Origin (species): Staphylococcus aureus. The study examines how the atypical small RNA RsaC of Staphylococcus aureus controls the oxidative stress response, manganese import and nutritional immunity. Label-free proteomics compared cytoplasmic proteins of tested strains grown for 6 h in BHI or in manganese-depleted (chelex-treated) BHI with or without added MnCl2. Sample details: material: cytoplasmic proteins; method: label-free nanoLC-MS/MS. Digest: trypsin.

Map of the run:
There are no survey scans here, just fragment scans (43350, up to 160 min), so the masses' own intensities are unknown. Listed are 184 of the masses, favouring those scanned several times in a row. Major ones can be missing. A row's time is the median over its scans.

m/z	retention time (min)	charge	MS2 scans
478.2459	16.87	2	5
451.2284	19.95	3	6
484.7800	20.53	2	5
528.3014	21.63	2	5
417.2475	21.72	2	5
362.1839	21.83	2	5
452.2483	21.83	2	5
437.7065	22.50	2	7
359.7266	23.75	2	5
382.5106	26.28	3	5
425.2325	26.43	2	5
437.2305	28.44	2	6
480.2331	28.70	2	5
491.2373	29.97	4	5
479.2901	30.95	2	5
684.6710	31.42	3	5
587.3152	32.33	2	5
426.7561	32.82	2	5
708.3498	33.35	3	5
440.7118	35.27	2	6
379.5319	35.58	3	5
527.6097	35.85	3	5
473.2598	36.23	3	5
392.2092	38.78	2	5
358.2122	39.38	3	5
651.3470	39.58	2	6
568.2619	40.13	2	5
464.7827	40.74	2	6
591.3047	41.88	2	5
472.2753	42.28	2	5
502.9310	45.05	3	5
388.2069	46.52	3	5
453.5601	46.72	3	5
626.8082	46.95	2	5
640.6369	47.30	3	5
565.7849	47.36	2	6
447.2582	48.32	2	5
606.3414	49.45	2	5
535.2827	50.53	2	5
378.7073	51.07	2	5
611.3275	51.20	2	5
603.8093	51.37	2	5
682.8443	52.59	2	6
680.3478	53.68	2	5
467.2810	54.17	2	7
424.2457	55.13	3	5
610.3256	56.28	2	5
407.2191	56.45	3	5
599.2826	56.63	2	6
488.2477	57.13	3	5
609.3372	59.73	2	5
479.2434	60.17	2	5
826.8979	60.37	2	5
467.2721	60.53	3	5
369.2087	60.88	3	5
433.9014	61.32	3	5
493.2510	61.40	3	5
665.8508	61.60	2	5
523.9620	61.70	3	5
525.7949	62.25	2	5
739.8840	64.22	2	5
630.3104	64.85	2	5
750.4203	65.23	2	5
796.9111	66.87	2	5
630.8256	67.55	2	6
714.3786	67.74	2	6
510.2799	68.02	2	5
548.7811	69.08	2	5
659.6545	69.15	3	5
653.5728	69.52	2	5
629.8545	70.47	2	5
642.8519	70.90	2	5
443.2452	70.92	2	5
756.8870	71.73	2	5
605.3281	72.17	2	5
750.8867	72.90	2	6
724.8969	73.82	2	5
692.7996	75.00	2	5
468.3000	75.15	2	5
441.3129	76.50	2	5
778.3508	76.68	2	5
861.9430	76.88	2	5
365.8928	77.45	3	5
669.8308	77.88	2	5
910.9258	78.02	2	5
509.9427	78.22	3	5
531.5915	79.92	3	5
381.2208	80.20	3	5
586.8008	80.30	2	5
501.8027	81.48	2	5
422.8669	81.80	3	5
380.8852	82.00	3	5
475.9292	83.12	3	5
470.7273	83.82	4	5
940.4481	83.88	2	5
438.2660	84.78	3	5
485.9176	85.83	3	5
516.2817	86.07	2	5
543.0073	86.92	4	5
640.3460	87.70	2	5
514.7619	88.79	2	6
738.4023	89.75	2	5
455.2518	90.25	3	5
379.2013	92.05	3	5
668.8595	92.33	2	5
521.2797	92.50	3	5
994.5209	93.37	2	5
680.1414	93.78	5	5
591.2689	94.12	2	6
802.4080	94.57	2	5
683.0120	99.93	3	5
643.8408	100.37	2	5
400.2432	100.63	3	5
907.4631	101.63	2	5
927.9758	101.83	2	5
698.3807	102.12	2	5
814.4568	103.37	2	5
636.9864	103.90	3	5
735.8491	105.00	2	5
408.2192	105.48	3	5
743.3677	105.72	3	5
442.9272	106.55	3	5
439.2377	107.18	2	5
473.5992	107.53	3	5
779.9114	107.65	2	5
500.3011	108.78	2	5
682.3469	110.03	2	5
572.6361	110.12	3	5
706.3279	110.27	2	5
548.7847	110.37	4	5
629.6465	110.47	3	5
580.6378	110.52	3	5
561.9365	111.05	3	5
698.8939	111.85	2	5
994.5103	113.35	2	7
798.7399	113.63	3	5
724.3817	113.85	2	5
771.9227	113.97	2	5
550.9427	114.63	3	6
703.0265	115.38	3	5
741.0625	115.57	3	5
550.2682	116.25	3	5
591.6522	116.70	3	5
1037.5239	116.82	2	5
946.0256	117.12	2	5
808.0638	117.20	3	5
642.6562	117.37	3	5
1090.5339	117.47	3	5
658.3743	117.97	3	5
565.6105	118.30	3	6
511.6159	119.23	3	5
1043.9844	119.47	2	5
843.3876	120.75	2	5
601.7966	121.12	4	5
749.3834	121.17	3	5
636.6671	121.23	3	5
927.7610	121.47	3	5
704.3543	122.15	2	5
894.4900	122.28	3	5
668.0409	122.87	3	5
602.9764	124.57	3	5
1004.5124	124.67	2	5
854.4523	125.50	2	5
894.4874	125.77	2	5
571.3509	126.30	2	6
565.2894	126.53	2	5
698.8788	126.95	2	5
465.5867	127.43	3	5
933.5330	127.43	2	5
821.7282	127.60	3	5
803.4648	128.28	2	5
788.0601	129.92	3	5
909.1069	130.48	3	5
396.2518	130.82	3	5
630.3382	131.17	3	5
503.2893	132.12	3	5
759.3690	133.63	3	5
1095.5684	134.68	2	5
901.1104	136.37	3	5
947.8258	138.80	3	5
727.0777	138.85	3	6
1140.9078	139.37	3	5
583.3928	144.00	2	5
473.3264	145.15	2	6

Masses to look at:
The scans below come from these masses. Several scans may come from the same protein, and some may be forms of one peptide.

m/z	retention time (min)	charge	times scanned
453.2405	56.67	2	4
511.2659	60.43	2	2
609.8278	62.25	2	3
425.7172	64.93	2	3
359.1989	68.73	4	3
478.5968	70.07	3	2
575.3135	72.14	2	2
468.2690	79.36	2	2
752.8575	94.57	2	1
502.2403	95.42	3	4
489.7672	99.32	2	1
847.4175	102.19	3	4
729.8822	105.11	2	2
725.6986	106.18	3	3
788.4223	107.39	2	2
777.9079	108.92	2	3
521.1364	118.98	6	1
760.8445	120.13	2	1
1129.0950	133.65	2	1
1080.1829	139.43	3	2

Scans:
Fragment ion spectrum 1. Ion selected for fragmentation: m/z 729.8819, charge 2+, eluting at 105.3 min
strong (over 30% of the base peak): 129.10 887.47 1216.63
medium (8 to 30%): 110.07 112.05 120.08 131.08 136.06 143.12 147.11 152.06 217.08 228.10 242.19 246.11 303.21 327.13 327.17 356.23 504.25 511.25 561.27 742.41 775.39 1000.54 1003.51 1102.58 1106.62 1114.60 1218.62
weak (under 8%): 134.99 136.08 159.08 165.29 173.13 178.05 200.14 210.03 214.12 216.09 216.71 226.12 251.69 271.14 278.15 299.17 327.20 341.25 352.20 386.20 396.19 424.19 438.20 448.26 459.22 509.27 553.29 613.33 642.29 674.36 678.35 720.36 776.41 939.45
Ion assignments: 129.10 is y(1)-H2O, 887.47 is y(8), 1114.60 is y(10), 246.11 is b(3), 228.10 is b(3)-H2O, 147.11 is y(1), 1000.54 is y(9), 511.25 is internal PNDIA, 327.13 is internal PND, 327.17 is b(4)-H2O, 642.29 is internal PNDIAM, 459.22 is b(5), 448.26 is y(4), 327.20 is internal VNL
Top candidate: SGTVNLPNDIAMVK [good]
Source protein: Selenocysteine lyase (iscS_2, A0AAJ4YVS2)
Probably mixed in: LKNVDITLGPEMK (2+, m/z 729.40): 242.19 is b(2), 278.15 is y(2), 356.23 is b(3), 504.25 is y(4), 561.27 is y(5), 674.36 is y(6), 1003.51 is y(9), 1102.58 is y(10), 1216.63 is y(11)

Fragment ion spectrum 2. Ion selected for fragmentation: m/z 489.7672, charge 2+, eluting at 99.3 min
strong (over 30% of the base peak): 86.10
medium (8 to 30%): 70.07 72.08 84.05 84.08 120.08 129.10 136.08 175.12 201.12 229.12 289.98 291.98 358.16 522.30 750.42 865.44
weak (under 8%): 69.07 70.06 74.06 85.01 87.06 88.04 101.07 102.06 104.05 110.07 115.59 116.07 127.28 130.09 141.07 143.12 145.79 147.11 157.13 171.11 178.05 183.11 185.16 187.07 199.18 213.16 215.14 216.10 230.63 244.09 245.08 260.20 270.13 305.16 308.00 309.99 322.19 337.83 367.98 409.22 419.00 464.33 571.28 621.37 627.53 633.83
Ion assignments: 86.10 is Imm-L/I, 72.08 is Imm-V, 120.08 is Imm-F, 229.12 is b(2), 750.42 is y(6), 522.30 is y(4), 865.44 is y(7), 201.12 is a(2), 175.12 is y(1), 84.05 is Imm-E-H2O, 358.16 is b(3), 621.37 is y(5), 102.06 is Imm-E, 409.22 is y(3), 185.16 is internal VL-CO, 213.16 is internal VL, 245.08 is internal DE, 322.19 is y(2), 305.16 is y(2)-NH3, 88.04 is Imm-D
Top candidate: IDEVLSFR [firm]
Source protein: Transposase (NCTC6133_03326, A0A380DWX2)

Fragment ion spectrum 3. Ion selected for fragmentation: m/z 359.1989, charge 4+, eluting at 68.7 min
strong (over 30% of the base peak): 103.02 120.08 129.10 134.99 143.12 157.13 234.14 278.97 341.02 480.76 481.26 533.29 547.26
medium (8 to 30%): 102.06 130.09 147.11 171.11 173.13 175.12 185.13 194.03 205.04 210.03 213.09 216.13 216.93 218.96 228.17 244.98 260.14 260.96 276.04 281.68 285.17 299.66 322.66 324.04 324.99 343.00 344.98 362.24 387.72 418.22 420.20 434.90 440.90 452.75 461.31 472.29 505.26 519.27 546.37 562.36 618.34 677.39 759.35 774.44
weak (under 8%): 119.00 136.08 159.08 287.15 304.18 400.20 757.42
Ion assignments: 129.10 is y(1)-H2O, 547.26 is internal FRNE, 120.08 is Imm-F, 234.14 is y(2), 362.24 is y(3), 677.39 is y(6), 387.72 is y(7)(2+), 562.36 is y(5), 102.06 is Imm-E, 461.31 is y(4), 418.22 is internal FRN, 440.90 is y(11)(3+), 130.09 is y(1)-NH3, 147.11 is y(1), 216.13 is y(2)-H2O, 774.44 is y(7), 281.68 is y(5)(2+), 400.20 is internal RNE, 757.42 is y(7)-NH3
Top candidate: LFRNEPDTVKSK [firm]
Source protein: Serine--tRNA ligase (serS, P61083)

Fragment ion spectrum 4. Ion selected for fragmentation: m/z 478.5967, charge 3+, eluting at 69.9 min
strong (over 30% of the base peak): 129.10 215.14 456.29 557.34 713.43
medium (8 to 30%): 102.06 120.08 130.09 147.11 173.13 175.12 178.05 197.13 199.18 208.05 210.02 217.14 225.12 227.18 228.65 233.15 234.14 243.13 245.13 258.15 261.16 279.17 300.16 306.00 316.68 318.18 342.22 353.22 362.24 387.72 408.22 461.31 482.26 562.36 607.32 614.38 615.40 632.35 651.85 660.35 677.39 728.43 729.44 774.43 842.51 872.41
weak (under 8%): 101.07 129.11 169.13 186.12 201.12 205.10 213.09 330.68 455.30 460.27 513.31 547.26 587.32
Same neutral mass as scan 3, at another charge. The peaks in common include that scan's y(1), y(2), y(3), y(4), y(5), y(6), y(7) and y(7)(2+).
Ion assignments: 129.10 is y(1)-H2O, 660.35 is b(5), 120.08 is Imm-F, 261.16 is b(2), 234.14 is y(2), 147.11 is y(1), 562.36 is y(5), 362.24 is y(3), 774.43 is y(7), 130.09 is y(1)-NH3, 651.85 is y(11)-H2O(2+), 387.72 is y(7)(2+), 632.35 is a(5), 102.06 is Imm-E, 461.31 is y(4), 677.39 is y(6), 330.68 is b(5)(2+), 587.32 is y(10)(2+), 129.11 is Imm-R
Top candidate: LFRNEPDTVKSK [firm]
Source protein: Serine--tRNA ligase (serS, P61083)

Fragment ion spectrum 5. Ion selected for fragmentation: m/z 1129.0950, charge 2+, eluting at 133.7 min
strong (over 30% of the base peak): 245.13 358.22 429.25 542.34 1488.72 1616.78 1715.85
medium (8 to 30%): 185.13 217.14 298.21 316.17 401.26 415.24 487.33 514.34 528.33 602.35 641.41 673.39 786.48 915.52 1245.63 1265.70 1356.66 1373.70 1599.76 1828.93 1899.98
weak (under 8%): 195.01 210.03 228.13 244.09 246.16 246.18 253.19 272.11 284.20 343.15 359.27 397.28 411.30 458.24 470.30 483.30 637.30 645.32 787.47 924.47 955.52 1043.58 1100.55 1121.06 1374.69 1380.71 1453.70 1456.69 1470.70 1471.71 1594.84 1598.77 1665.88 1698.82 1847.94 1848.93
Ion assignments: 429.25 is b(4), 1715.85 is y(15), 358.22 is b(3), 245.13 is b(2), 1616.78 is y(14), 1488.72 is y(13), 542.34 is b(5), 1599.76 is y(14)-NH3, 217.14 is a(2), 298.21 is internal IIA, 1245.63 is y(11), 673.39 is y(6), 602.35 is y(5), 786.48 is y(7), 401.26 is a(4), 487.33 is y(4), 1373.70 is y(12), 185.13 is internal IA, 641.41 is b(6), 915.52 is y(8), 1828.93 is y(16), 514.34 is a(5), 1899.98 is y(17), 1356.66 is y(12)-NH3, 246.18 is y(2), 359.27 is y(3), 1598.77 is y(14)-H2O, 397.28 is internal IAIV, 1471.71 is b(13), 228.13 is internal VQ, 284.20 is internal AIV, 470.30 is y(4)-NH3, 244.09 is internal QD, 1453.70 is b(13)-H2O, 1698.82 is y(15)-NH3, 411.30 is internal IIAI, 1043.58 is y(9)
Top candidate: MIIAIVQDQDSQELADQLVK [firm]
Source protein: Protein from nitrogen regulatory protein P-II (GLNB) family (GF572_10425, A0A6A8G0N4)

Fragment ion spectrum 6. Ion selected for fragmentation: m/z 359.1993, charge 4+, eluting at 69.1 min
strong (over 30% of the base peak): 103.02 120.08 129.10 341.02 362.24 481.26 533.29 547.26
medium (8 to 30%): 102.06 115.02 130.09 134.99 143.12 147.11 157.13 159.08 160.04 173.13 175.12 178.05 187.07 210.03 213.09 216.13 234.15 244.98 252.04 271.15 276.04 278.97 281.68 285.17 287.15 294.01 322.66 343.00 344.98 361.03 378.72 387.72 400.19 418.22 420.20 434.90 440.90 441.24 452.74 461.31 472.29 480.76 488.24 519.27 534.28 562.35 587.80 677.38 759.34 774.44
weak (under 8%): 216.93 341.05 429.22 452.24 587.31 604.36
Same neutral mass as scan 4, at another charge. Shared peaks include that scan's y(2), y(3), y(4), y(5), y(6), y(7), y(7)(2+) and y(10)(2+).
Ion assignments: 129.10 is y(1)-H2O, 120.08 is Imm-F, 547.26 is internal FRNE, 362.24 is y(3), 387.72 is y(7)(2+), 677.38 is y(6), 234.15 is y(2), 441.24 is y(11)(3+)+i, 418.22 is internal FRN, 281.68 is y(5)(2+), 440.90 is y(11)(3+), 147.11 is y(1), 562.35 is y(5), 216.13 is y(2)-H2O, 461.31 is y(4), 378.72 is y(7)-H2O(2+), 130.09 is y(1)-NH3, 102.06 is Imm-E, 400.19 is internal RNE, 774.44 is y(7), 587.31 is y(10)(2+), 452.24 is y(8)(2+)
Top candidate: LFRNEPDTVKSK [firm]
Source protein: Serine--tRNA ligase (serS, P61083)

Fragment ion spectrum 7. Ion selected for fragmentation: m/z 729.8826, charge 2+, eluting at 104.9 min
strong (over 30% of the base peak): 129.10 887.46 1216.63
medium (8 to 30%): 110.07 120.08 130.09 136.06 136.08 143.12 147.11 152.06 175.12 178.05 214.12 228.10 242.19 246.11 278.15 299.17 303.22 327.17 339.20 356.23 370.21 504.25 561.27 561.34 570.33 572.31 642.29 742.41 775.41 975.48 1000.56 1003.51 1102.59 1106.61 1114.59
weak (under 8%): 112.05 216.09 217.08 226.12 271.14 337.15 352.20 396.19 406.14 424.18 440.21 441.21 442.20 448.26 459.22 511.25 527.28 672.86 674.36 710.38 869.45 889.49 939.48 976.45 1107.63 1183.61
The same precursor as scan 1 and at about the same time. Recurring here: that scan's b(3), b(5), y(1), y(4), y(8), y(9) and y(10).
Ion assignments: 129.10 is y(1)-H2O, 887.46 is y(8), 147.11 is y(1), 1114.59 is y(10), 246.11 is b(3), 1000.56 is y(9), 228.10 is b(3)-H2O, 642.29 is internal PNDIAM, 130.09 is y(1)-NH3, 327.17 is b(4)-H2O, 561.34 is y(5), 572.31 is b(6), 440.21 is internal LPND, 448.26 is y(4), 511.25 is internal PNDIA, 442.20 is b(5)-NH3, 869.45 is y(8)-H2O, 441.21 is b(5)-H2O, 459.22 is b(5)
Top candidate: SGTVNLPNDIAMVK [firm]
Source protein: Selenocysteine lyase (iscS_2, A0AAJ4YVS2)
Probably mixed in: LKNVDITLGPEMK (2+, m/z 729.40): 242.19 is b(2), 278.15 is y(2), 356.23 is b(3), 504.25 is y(4), 561.27 is y(5), 570.33 is b(5), 674.36 is y(6), 1102.59 is y(10), 1216.63 is y(11)

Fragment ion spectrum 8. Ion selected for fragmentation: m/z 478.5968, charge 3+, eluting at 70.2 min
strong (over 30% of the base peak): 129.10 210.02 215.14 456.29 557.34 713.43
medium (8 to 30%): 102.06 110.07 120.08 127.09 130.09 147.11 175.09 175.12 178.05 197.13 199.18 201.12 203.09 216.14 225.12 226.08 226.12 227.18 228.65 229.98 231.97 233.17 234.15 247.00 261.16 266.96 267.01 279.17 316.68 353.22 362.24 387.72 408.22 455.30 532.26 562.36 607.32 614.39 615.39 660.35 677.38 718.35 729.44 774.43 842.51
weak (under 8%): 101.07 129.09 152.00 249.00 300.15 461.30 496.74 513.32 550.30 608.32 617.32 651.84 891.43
Same precursor as scan 4 and at about the same time. The peaks in common include scan 4's y(1), y(2), y(3), y(4), y(5), y(6), y(7) and y(7)(2+).
Ion assignments: 129.10 is y(1)-H2O, 660.35 is b(5), 120.08 is Imm-F, 261.16 is b(2), 147.11 is y(1), 562.36 is y(5), 102.06 is Imm-E, 362.24 is y(3), 677.38 is y(6), 234.15 is y(2), 387.72 is y(7)(2+), 233.17 is a(2), 774.43 is y(7), 216.14 is y(2)-H2O, 130.09 is y(1)-NH3, 651.84 is y(11)-H2O(2+), 461.30 is y(4)
Top candidate: LFRNEPDTVKSK [firm]
Source protein: Serine--tRNA ligase (serS, P61083)

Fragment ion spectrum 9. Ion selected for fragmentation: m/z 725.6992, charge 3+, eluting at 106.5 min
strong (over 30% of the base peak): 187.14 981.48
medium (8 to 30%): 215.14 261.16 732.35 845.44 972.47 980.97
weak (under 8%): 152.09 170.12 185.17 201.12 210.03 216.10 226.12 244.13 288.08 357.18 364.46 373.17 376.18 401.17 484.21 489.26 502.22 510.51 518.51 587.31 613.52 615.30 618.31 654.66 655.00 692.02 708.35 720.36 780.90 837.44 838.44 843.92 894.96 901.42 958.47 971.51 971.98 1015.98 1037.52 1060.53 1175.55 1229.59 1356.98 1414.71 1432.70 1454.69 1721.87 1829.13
Ion assignments: 187.14 is a(2), 981.48 is y(17)(2+)+i, 980.97 is y(17)(2+), 261.16 is y(2), 215.14 is b(2), 732.35 is y(6), 972.47 is y(17)-NH3(2+), 845.44 is y(7), 376.18 is y(3), 244.13 is y(2)-NH3, 780.90 is y(13)(2+), 1175.55 is y(10), 288.08 is internal GDD, 489.26 is y(4), 843.92 is b(15)(2+), 837.44 is y(14)(2+), 971.98 is y(17)-H2O(2+), 1037.52 is y(18)(2+), 618.31 is y(5), 894.96 is y(15)(2+), 1060.53 is y(9), 692.02 is y(18)(3+), 357.18 is internal LNE, 373.17 is internal EKD, 1432.70 is y(12), 502.22 is b(5), 1414.71 is y(12)-H2O, 401.17 is internal LGDD, 484.21 is b(5)-H2O, 615.30 is b(6), 587.31 is a(6), 216.10 is internal SQ
Top candidate: TLGDDIKEKDSQLNEIDNK [firm]
Source protein: Serine--tRNA ligase (serS, P61083)

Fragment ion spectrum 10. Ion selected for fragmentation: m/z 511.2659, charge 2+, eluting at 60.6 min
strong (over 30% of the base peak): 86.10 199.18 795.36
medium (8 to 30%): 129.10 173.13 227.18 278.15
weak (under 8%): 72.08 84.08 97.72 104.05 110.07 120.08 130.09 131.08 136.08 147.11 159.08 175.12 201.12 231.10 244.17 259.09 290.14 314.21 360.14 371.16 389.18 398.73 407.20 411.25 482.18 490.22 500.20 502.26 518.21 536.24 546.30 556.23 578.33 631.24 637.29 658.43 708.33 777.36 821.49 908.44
Ion assignments: 86.10 is Imm-L/I, 199.18 is a(2), 795.36 is y(7), 227.18 is b(2), 173.13 is internal IS-CO, 278.15 is y(2), 129.10 is y(1)-H2O, 637.29 is y(5), 147.11 is y(1), 201.12 is internal IS, 708.33 is y(6), 407.20 is y(3), 84.08 is Imm-K-NH3, 908.44 is y(8), 536.24 is y(4), 360.14 is internal TEE, 502.26 is parent-H2O(2+), 314.21 is b(3), 130.09 is y(1)-NH3, 231.10 is internal TE, 131.08 is internal SA-CO, 259.09 is internal EE, 159.08 is internal SA, 104.05 is Imm-M
Top candidate: LISATEEMK [firm]
Source protein: Serine--tRNA ligase (serS, P61083)

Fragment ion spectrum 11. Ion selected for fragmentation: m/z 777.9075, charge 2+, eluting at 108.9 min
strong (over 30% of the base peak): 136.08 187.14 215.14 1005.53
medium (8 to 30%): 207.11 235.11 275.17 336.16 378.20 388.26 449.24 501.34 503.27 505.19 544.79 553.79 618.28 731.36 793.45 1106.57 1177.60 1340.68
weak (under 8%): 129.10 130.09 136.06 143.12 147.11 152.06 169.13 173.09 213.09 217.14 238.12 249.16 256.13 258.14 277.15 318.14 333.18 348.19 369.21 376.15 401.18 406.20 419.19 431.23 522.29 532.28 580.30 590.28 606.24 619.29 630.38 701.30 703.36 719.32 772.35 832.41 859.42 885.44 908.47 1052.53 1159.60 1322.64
Ion assignments: 187.14 is a(2), 1005.53 is y(8), 215.14 is b(2), 136.08 is Imm-Y, 1177.60 is y(10), 378.20 is b(3), 618.28 is internal PDYEL, 1106.57 is y(9), 1340.68 is y(11), 235.11 is internal YA, 793.45 is y(6), 503.27 is y(8)(2+), 731.36 is internal PDYELI, 505.19 is internal PDYE, 336.16 is internal YAT, 207.11 is internal YA-CO, 501.34 is y(4), 553.79 is y(9)(2+), 275.17 is y(2), 449.24 is b(4), 388.26 is y(3), 544.79 is y(9)-H2O(2+), 908.47 is y(7), 318.14 is internal YAT-H2O, 147.11 is y(1), 580.30 is y(10)-H2O(2+), 630.38 is y(5), 129.10 is y(1)-H2O, 532.28 is b(5)-H2O, 258.14 is y(2)-NH3, 376.15 is internal PDY, 1159.60 is y(10)-H2O, 173.09 is internal AT, 348.19 is internal LYA, 431.23 is b(4)-H2O, 213.09 is internal PD, 130.09 is y(1)-NH3, 406.20 is internal YEL, 277.15 is internal LY, 249.16 is internal LY-CO
Top candidate: TLYATPDYELIQK [firm]
Source protein: Rqc2 homolog RqcH (rqcH, A0AAN2D5N9)

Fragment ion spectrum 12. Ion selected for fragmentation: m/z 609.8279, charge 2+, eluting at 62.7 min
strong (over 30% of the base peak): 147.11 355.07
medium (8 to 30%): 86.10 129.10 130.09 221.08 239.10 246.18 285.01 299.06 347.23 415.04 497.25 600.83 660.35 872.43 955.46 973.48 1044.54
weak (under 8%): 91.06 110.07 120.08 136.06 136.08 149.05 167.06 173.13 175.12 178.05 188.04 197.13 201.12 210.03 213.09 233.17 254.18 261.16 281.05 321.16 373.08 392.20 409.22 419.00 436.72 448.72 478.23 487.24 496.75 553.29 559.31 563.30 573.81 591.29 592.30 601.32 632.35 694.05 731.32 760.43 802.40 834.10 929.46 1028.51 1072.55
Relative to scan 3, this peptide measures about 215.13 Da lighter. Shared peaks include scan 3's y(1). Moved by the same mass: scan 3's y(4) to 246.18 (y(2) here), y(5) to 347.23 (y(3) here), y(7) to 559.31 (y(5) here).
Ion assignments: 147.11 is y(1), 872.43 is b(7), 129.10 is y(1)-H2O, 973.48 is b(8), 130.09 is y(1)-NH3, 497.25 is internal RNEP, 1044.54 is a(9), 86.10 is Imm-L/I, 600.83 is parent-H2O(2+), 660.35 is b(5), 246.18 is y(2), 347.23 is y(3), 955.46 is b(8)-H2O, 1072.55 is b(9), 559.31 is y(5), 601.32 is parent-NH3(2+), 487.24 is b(8)(2+), 233.17 is a(2), 478.23 is b(8)-H2O(2+), 436.72 is b(7)(2+), 120.08 is Imm-F, 261.16 is b(2), 632.35 is a(5), 553.29 is y(9)(2+), 802.40 is y(7)
Top candidate: LFRNEPDTVK [firm]
Source protein: Serine--tRNA ligase (serS, P61083)

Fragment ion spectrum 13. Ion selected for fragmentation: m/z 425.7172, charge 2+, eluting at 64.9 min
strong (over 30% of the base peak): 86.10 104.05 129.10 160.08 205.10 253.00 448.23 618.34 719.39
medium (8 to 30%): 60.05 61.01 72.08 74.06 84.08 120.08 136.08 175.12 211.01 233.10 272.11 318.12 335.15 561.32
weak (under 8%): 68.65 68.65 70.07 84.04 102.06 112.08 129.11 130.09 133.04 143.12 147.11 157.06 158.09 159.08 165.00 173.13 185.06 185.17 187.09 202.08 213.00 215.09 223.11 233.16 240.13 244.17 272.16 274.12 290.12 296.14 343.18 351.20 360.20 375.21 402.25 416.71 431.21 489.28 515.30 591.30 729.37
Ion assignments: 104.05 is Imm-M, 618.34 is y(5), 86.10 is Imm-L/I, 205.10 is a(2), 448.23 is y(3), 719.39 is y(6), 233.10 is b(2), 175.12 is y(1), 335.15 is y(2), 272.11 is b(3)-H2O, 561.32 is y(4), 318.12 is y(2)-NH3, 74.06 is Imm-T, 215.09 is b(2)-H2O, 290.12 is b(3), 431.21 is y(3)-NH3, 159.08 is internal TG, 272.16 is internal TGI, 158.09 is y(1)-NH3, 274.12 is internal LC(cam), 416.71 is parent-H2O(2+), 351.20 is y(6)-H2O(2+), 133.04 is Imm-C(cam), 129.11 is Imm-R, 360.20 is y(6)(2+)
Top candidate: MTGILC(cam)R [firm]
Source protein: Serine--tRNA ligase (serS, P61083)

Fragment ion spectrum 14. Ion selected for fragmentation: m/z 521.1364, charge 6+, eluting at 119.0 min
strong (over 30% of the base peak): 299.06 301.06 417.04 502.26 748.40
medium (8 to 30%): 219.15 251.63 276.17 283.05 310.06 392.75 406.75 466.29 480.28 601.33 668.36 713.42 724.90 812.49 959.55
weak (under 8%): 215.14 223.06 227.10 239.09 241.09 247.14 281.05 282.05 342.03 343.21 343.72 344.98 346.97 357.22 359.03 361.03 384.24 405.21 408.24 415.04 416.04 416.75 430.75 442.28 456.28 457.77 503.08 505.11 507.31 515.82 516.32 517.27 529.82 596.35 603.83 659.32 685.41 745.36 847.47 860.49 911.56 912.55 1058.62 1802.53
Ion assignments: nothing assigned
Top candidate: no peptide assigned

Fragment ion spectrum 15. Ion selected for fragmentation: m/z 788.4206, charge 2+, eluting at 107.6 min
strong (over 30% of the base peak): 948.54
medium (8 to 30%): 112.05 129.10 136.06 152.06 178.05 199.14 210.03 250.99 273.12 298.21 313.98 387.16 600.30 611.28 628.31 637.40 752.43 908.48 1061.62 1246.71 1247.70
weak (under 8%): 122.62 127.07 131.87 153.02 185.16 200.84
Ion assignments: 948.54 is y(8), 1061.62 is y(9), 1246.71 is y(11), 611.28 is b(7)-NH3, 129.10 is y(1)-H2O, 387.16 is b(5), 637.40 is y(5), 752.43 is y(6), 273.12 is internal SGQ, 628.31 is b(7)
Top candidate: AGNSGQIPVDYTLIK [good]
Source protein: Rqc2 homolog RqcH (rqcH, A0AAN2D5N9)

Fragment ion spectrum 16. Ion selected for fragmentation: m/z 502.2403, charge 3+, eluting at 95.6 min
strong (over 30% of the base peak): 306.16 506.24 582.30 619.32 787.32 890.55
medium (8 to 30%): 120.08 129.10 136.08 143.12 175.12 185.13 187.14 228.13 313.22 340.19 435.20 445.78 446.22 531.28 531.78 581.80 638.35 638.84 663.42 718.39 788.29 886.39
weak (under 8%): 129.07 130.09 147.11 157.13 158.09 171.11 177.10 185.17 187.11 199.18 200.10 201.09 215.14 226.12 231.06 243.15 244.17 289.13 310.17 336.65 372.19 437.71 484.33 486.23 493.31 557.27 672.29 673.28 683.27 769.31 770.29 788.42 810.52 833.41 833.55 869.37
Ion assignments: 506.24 is y(4), 619.32 is y(5), 787.32 is b(7), 306.16 is y(2), 886.39 is b(8), 435.20 is y(3), 175.12 is y(1), 718.39 is y(6), 185.13 is internal IA, 770.29 is b(7)-NH3, 557.27 is b(5), 672.29 is b(6), 157.13 is internal IA-CO, 289.13 is y(2)-NH3, 243.15 is b(2), 372.19 is b(3), 226.12 is b(2)-NH3, 869.37 is b(8)-NH3, 486.23 is b(4), 158.09 is y(1)-NH3, 336.65 is b(6)(2+), 769.31 is b(7)-H2O, 201.09 is internal AE, 310.17 is y(5)(2+), 231.06 is internal DD
Top candidate: NKENADDVIAEMR [firm]
Source protein: Serine--tRNA ligase (serS, P61083)

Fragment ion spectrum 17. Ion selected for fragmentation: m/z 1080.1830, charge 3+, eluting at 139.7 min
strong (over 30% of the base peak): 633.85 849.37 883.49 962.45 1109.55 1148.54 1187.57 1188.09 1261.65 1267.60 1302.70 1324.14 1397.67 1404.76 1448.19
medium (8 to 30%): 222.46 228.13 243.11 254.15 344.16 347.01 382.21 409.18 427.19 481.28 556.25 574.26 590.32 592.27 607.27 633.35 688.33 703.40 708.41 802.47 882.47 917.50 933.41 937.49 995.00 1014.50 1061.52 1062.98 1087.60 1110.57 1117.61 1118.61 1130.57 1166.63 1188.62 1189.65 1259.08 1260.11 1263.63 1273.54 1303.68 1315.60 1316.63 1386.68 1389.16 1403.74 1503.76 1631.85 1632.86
Ion assignments: 1267.60 is y(22)(2+), 1397.67 is y(24)(2+), 1324.14 is y(23)(2+), 849.37 is y(7), 962.45 is y(8), 1148.54 is y(10), 1187.57 is y(21)(2+), 1448.19 is y(25)(2+), 1261.65 is y(11), 1109.55 is y(19)(2+), 995.00 is y(17)(2+), 1061.52 is y(9), 427.19 is b(5)-H2O, 1503.76 is y(13), 1259.08 is y(22)-NH3(2+), 344.16 is b(4), 574.26 is b(6)-H2O, 243.11 is b(3), 592.27 is b(6), 607.27 is y(5), 1389.16 is y(24)-NH3(2+), 688.33 is b(7)-NH3, 1316.63 is b(24)(2+), 937.49 is y(16)(2+), 1315.60 is y(23)-NH3(2+)
Top candidate: AGNTTFLC(cam)GVNDDRVDEILSVINQTC(cam)GNR [firm]
Source protein: Protein from nitrogen regulatory protein P-II (GLNB) family (GF572_10425, A0A6A8G0N4)
Probably mixed in: NIPGVQVTTAQGLNVLDITNADSLVITEAAAK (3+, m/z 1079.59): 228.13 is b(2), 382.21 is b(4), 481.28 is b(5), 590.32 is y(6), 703.40 is y(7), 708.41 is b(7), 802.47 is y(8), 1117.61 is y(11), 1166.63 is b(12), 1302.70 is y(13), 1403.74 is y(14), 1631.85 is y(16)

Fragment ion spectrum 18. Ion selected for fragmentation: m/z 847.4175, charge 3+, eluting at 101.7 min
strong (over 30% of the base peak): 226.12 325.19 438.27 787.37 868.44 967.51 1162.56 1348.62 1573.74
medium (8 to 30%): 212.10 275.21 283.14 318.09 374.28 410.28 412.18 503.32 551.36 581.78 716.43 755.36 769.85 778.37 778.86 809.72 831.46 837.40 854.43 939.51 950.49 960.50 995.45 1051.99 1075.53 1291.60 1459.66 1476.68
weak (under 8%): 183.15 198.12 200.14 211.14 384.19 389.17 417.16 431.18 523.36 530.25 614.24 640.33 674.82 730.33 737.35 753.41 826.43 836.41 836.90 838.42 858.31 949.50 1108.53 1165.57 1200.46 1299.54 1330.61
Ion assignments: 787.37 is y(14)(2+), 967.51 is b(9), 1348.62 is y(12), 325.19 is b(3), 868.44 is b(8), 1573.74 is y(14), 438.27 is b(4), 1162.56 is y(10), 226.12 is internal PQ, 212.10 is internal PN, 1075.53 is y(9), 275.21 is y(2), 412.18 is internal PQGE, 410.28 is a(4), 551.36 is b(5), 503.32 is y(4), 283.14 is internal PQG, 995.45 is y(18)(2+), 716.43 is y(6), 960.50 is y(8), 939.51 is a(9), 1459.66 is y(13)-NH3, 374.28 is y(3), 778.86 is y(14)-NH3(2+), 1291.60 is y(11), 778.37 is y(14)-H2O(2+), 831.46 is y(7), 318.09 is internal SDD, 837.40 is y(15)(2+)+i, 1051.99 is y(19)(2+), 950.49 is b(9)-NH3, 809.72 is y(22)(3+), 581.78 is y(10)(2+), 1476.68 is y(13), 417.16 is internal SDDV, 523.36 is a(5), 674.82 is y(12)(2+), 949.50 is b(9)-H2O, 183.15 is a(2), 836.90 is y(15)(2+), 640.33 is internal PNLISD, 198.12 is internal PQ-CO, 1108.53 is y(20)(2+), 211.14 is b(2), 614.24 is internal PQGESD, 1330.61 is y(12)-H2O, 753.41 is b(7), 431.18 is internal ISDD, 730.33 is y(13)-NH3(2+)
Top candidate: IPNLISDDVPQGESDEDNVEVKK [firm]
Source protein: Serine--tRNA ligase (serS, P61083)

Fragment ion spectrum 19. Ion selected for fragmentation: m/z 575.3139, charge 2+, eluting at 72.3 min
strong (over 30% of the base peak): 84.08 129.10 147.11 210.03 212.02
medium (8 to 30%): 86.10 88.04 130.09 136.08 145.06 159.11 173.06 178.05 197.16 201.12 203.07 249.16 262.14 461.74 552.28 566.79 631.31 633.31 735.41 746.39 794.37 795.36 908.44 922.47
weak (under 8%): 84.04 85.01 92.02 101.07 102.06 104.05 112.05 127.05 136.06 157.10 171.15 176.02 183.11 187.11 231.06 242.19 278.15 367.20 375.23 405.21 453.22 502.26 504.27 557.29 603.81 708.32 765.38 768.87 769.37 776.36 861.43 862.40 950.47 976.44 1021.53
Relative to scan 10, the neutral mass is about 128.10 Da heavier. Shared peaks include scan 10's y(1), y(2), y(6), y(7) and y(8).
Ion assignments: 129.10 is y(1)-H2O, 84.08 is Imm-K-NH3, 147.11 is y(1), 86.10 is Imm-L/I, 908.44 is y(8), 795.36 is y(7), 130.09 is y(1)-NH3, 278.15 is y(2), 1021.53 is y(9), 84.04 is Imm-E-H2O, 502.26 is b(9)(2+), 102.06 is Imm-E, 104.05 is Imm-M, 708.32 is y(6), 242.19 is b(2)
Top candidate: KLISATEEMK [firm]
Source protein: Serine--tRNA ligase (serS, P61083)
Probably mixed in: EVKYTYGYK (2+, m/z 575.79): 367.20 is y(3), 631.31 is y(5), 794.37 is y(6), 922.47 is y(7)

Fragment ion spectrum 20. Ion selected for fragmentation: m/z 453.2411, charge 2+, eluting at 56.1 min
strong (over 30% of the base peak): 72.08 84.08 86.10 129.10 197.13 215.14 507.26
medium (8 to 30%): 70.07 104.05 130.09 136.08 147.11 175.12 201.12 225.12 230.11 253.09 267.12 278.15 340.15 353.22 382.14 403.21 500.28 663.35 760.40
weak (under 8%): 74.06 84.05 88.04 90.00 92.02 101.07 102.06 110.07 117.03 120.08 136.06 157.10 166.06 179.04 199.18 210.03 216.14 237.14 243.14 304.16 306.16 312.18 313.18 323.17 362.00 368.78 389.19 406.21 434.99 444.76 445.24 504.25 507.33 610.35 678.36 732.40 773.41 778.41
Ion assignments: 86.10 is Imm-L/I, 129.10 is y(1)-H2O, 72.08 is Imm-V, 84.08 is Imm-K-NH3, 507.26 is y(4), 215.14 is a(2), 147.11 is y(1), 663.35 is y(6), 225.12 is b(2)-H2O, 104.05 is Imm-M, 130.09 is y(1)-NH3, 278.15 is y(2), 201.12 is internal VT, 230.11 is internal TQ, 157.10 is internal GV, 84.05 is Imm-E-H2O, 406.21 is y(3), 102.06 is a(1), 323.17 is y(6)-H2O(2+), 101.07 is Imm-Q, 243.14 is b(2), 389.19 is y(3)-NH3, 74.06 is Imm-T
Top candidate: ELGVTQMK [firm]
Source protein: Transposase (NCTC6133_03326, A0A380DWX2)

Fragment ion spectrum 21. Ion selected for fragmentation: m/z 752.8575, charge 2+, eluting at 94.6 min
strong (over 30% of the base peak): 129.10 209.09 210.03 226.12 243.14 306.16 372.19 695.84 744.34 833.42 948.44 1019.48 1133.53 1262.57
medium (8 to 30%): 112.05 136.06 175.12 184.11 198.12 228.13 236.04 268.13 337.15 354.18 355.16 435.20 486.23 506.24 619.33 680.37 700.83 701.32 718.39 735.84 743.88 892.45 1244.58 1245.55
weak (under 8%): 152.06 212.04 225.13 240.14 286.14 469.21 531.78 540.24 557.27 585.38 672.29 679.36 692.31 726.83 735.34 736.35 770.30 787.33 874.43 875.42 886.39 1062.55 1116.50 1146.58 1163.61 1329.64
Same neutral mass as scan 16, in a different charge state. The peaks in common include that scan's b(7), b(8), y(1), y(2), y(3), y(4), y(5) and y(6).
Ion assignments: 1262.57 is y(11), 1133.53 is y(10), 226.12 is b(2)-NH3, 744.34 is parent-NH3(2+), 1019.48 is y(9), 948.44 is y(8), 372.19 is b(3), 306.16 is y(2), 243.14 is b(2), 833.42 is y(7), 695.84 is y(12)(2+), 506.24 is y(4), 718.39 is y(6), 619.33 is y(5), 175.12 is y(1), 354.18 is b(3)-H2O, 1244.58 is y(11)-H2O, 355.16 is b(3)-NH3, 435.20 is y(3), 486.23 is b(4), 1245.55 is y(11)-NH3, 886.39 is b(8), 557.27 is b(5), 225.13 is b(2)-H2O, 672.29 is b(6), 1116.50 is y(10)-NH3, 469.21 is b(4)-NH3, 540.24 is b(5)-NH3, 770.30 is b(7)-NH3, 787.33 is b(7)
Top candidate: NKENADDVIAEMR [firm]
Source protein: Serine--tRNA ligase (serS, P61083)

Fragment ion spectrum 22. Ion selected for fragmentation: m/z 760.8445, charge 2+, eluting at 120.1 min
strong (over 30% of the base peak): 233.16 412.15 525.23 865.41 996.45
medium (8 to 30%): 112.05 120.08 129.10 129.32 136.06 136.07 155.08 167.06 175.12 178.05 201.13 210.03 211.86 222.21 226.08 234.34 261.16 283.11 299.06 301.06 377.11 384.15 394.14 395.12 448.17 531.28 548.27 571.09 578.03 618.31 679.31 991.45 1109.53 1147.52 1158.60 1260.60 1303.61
Ion assignments: 412.15 is b(4), 865.41 is y(8), 996.45 is y(9), 525.23 is b(5), 679.31 is y(6), 548.27 is y(5), 226.08 is b(2), 283.11 is b(3), 1109.53 is y(10), 395.12 is b(4)-NH3, 384.15 is a(4), 129.10 is y(1)-H2O
Top candidate: (pyro)-QNGELMSVMSQGEK [good]
Source protein: Transposase (NCTC6133_03326, A0A380DWX2)

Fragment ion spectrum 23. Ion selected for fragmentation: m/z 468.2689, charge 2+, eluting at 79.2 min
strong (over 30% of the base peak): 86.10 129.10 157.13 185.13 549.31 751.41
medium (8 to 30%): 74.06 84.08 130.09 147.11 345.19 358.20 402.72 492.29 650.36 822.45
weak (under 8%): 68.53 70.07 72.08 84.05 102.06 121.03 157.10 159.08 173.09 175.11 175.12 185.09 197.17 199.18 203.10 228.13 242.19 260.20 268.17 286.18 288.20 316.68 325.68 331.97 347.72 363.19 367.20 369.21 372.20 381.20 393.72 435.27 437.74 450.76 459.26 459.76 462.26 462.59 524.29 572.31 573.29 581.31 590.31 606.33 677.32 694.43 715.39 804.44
Ion assignments: 86.10 is Imm-L/I, 157.13 is a(2), 549.31 is y(5), 185.13 is b(2), 751.41 is y(7), 650.36 is y(6), 402.72 is y(8)-H2O(2+), 74.06 is Imm-T, 822.45 is y(8), 492.29 is y(4), 175.12 is y(1), 185.09 is internal TT-H2O, 203.10 is internal TT, 367.20 is y(7)-H2O(2+), 286.18 is b(3), 459.26 is parent-H2O(2+), 325.68 is y(6)(2+), 268.17 is b(3)-H2O, 173.09 is internal AT, 369.21 is b(4)-H2O, 459.76 is parent-NH3(2+), 288.20 is y(2), 804.44 is y(8)-H2O, 435.27 is y(3), 316.68 is y(6)-H2O(2+), 159.08 is internal TG
Top candidate: LATTGGFLR [firm]
Source protein: Protein from nitrogen regulatory protein P-II (GLNB) family (GF572_10425, A0A6A8G0N4)

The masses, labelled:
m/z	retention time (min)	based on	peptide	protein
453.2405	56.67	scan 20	ELGVTQMK	Transposase (A0A380DWX2)
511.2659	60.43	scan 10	LISATEEMK	serS
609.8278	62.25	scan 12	LFRNEPDTVK	serS
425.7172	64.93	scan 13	MTGILC(cam)R	serS
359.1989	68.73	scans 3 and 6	LFRNEPDTVKSK	serS
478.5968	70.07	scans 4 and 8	LFRNEPDTVKSK	serS
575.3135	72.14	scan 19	KLISATEEMK	serS
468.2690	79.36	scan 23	LATTGGFLR	Protein from nitrogen regulatory protein P-II (GLNB) family (A0A6A8G0N4)
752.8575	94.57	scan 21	NKENADDVIAEMR	serS
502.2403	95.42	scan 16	NKENADDVIAEMR	serS
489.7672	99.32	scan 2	IDEVLSFR	Transposase (A0A380DWX2)
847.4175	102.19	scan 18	IPNLISDDVPQGESDEDNVEVKK	serS
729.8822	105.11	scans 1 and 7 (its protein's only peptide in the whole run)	SGTVNLPNDIAMVK	Selenocysteine lyase (A0AAJ4YVS2) (rests on one peptide)
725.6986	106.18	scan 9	TLGDDIKEKDSQLNEIDNK	serS
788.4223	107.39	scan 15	AGNSGQIPVDYTLIK	rqcH
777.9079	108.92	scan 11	TLYATPDYELIQK	rqcH
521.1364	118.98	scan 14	unknown	-
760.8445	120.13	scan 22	(pyro)-QNGELMSVMSQGEK	Transposase (A0A380DWX2)
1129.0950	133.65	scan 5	MIIAIVQDQDSQELADQLVK	Protein from nitrogen regulatory protein P-II (GLNB) family (A0A6A8G0N4)
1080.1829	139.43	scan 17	AGNTTFLC(cam)GVNDDRVDEILSVINQTC(cam)GNR	Protein from nitrogen regulatory protein P-II (GLNB) family (A0A6A8G0N4)

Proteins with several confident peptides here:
- Scans 2, 20 and 22: 3 peptides of Transposase (NCTC6133_03326, A0A380DWX2). These scans cover residues 8-21 and 59-74 of its 140 residues.
- Scans 3, 4, 6, 8, 9, 10, 12, 13, 16, 18, 19 and 21: 8 peptides of Serine--tRNA ligase (serS, P61083). These scans cover residues 6-17, 40-49 and 65-126 of its 428 residues.
- Scans 5, 17 and 23: 3 peptides of Protein from nitrogen regulatory protein P-II (GLNB) family (GF572_10425, A0A6A8G0N4). These scans cover residues 3-22 and 30-67 of its 111 residues.
- Scans 11 and 15: 2 peptides of Rqc2 homolog RqcH (rqcH, A0AAN2D5N9). These scans cover residues 515-529 and 549-561 of its 565 residues.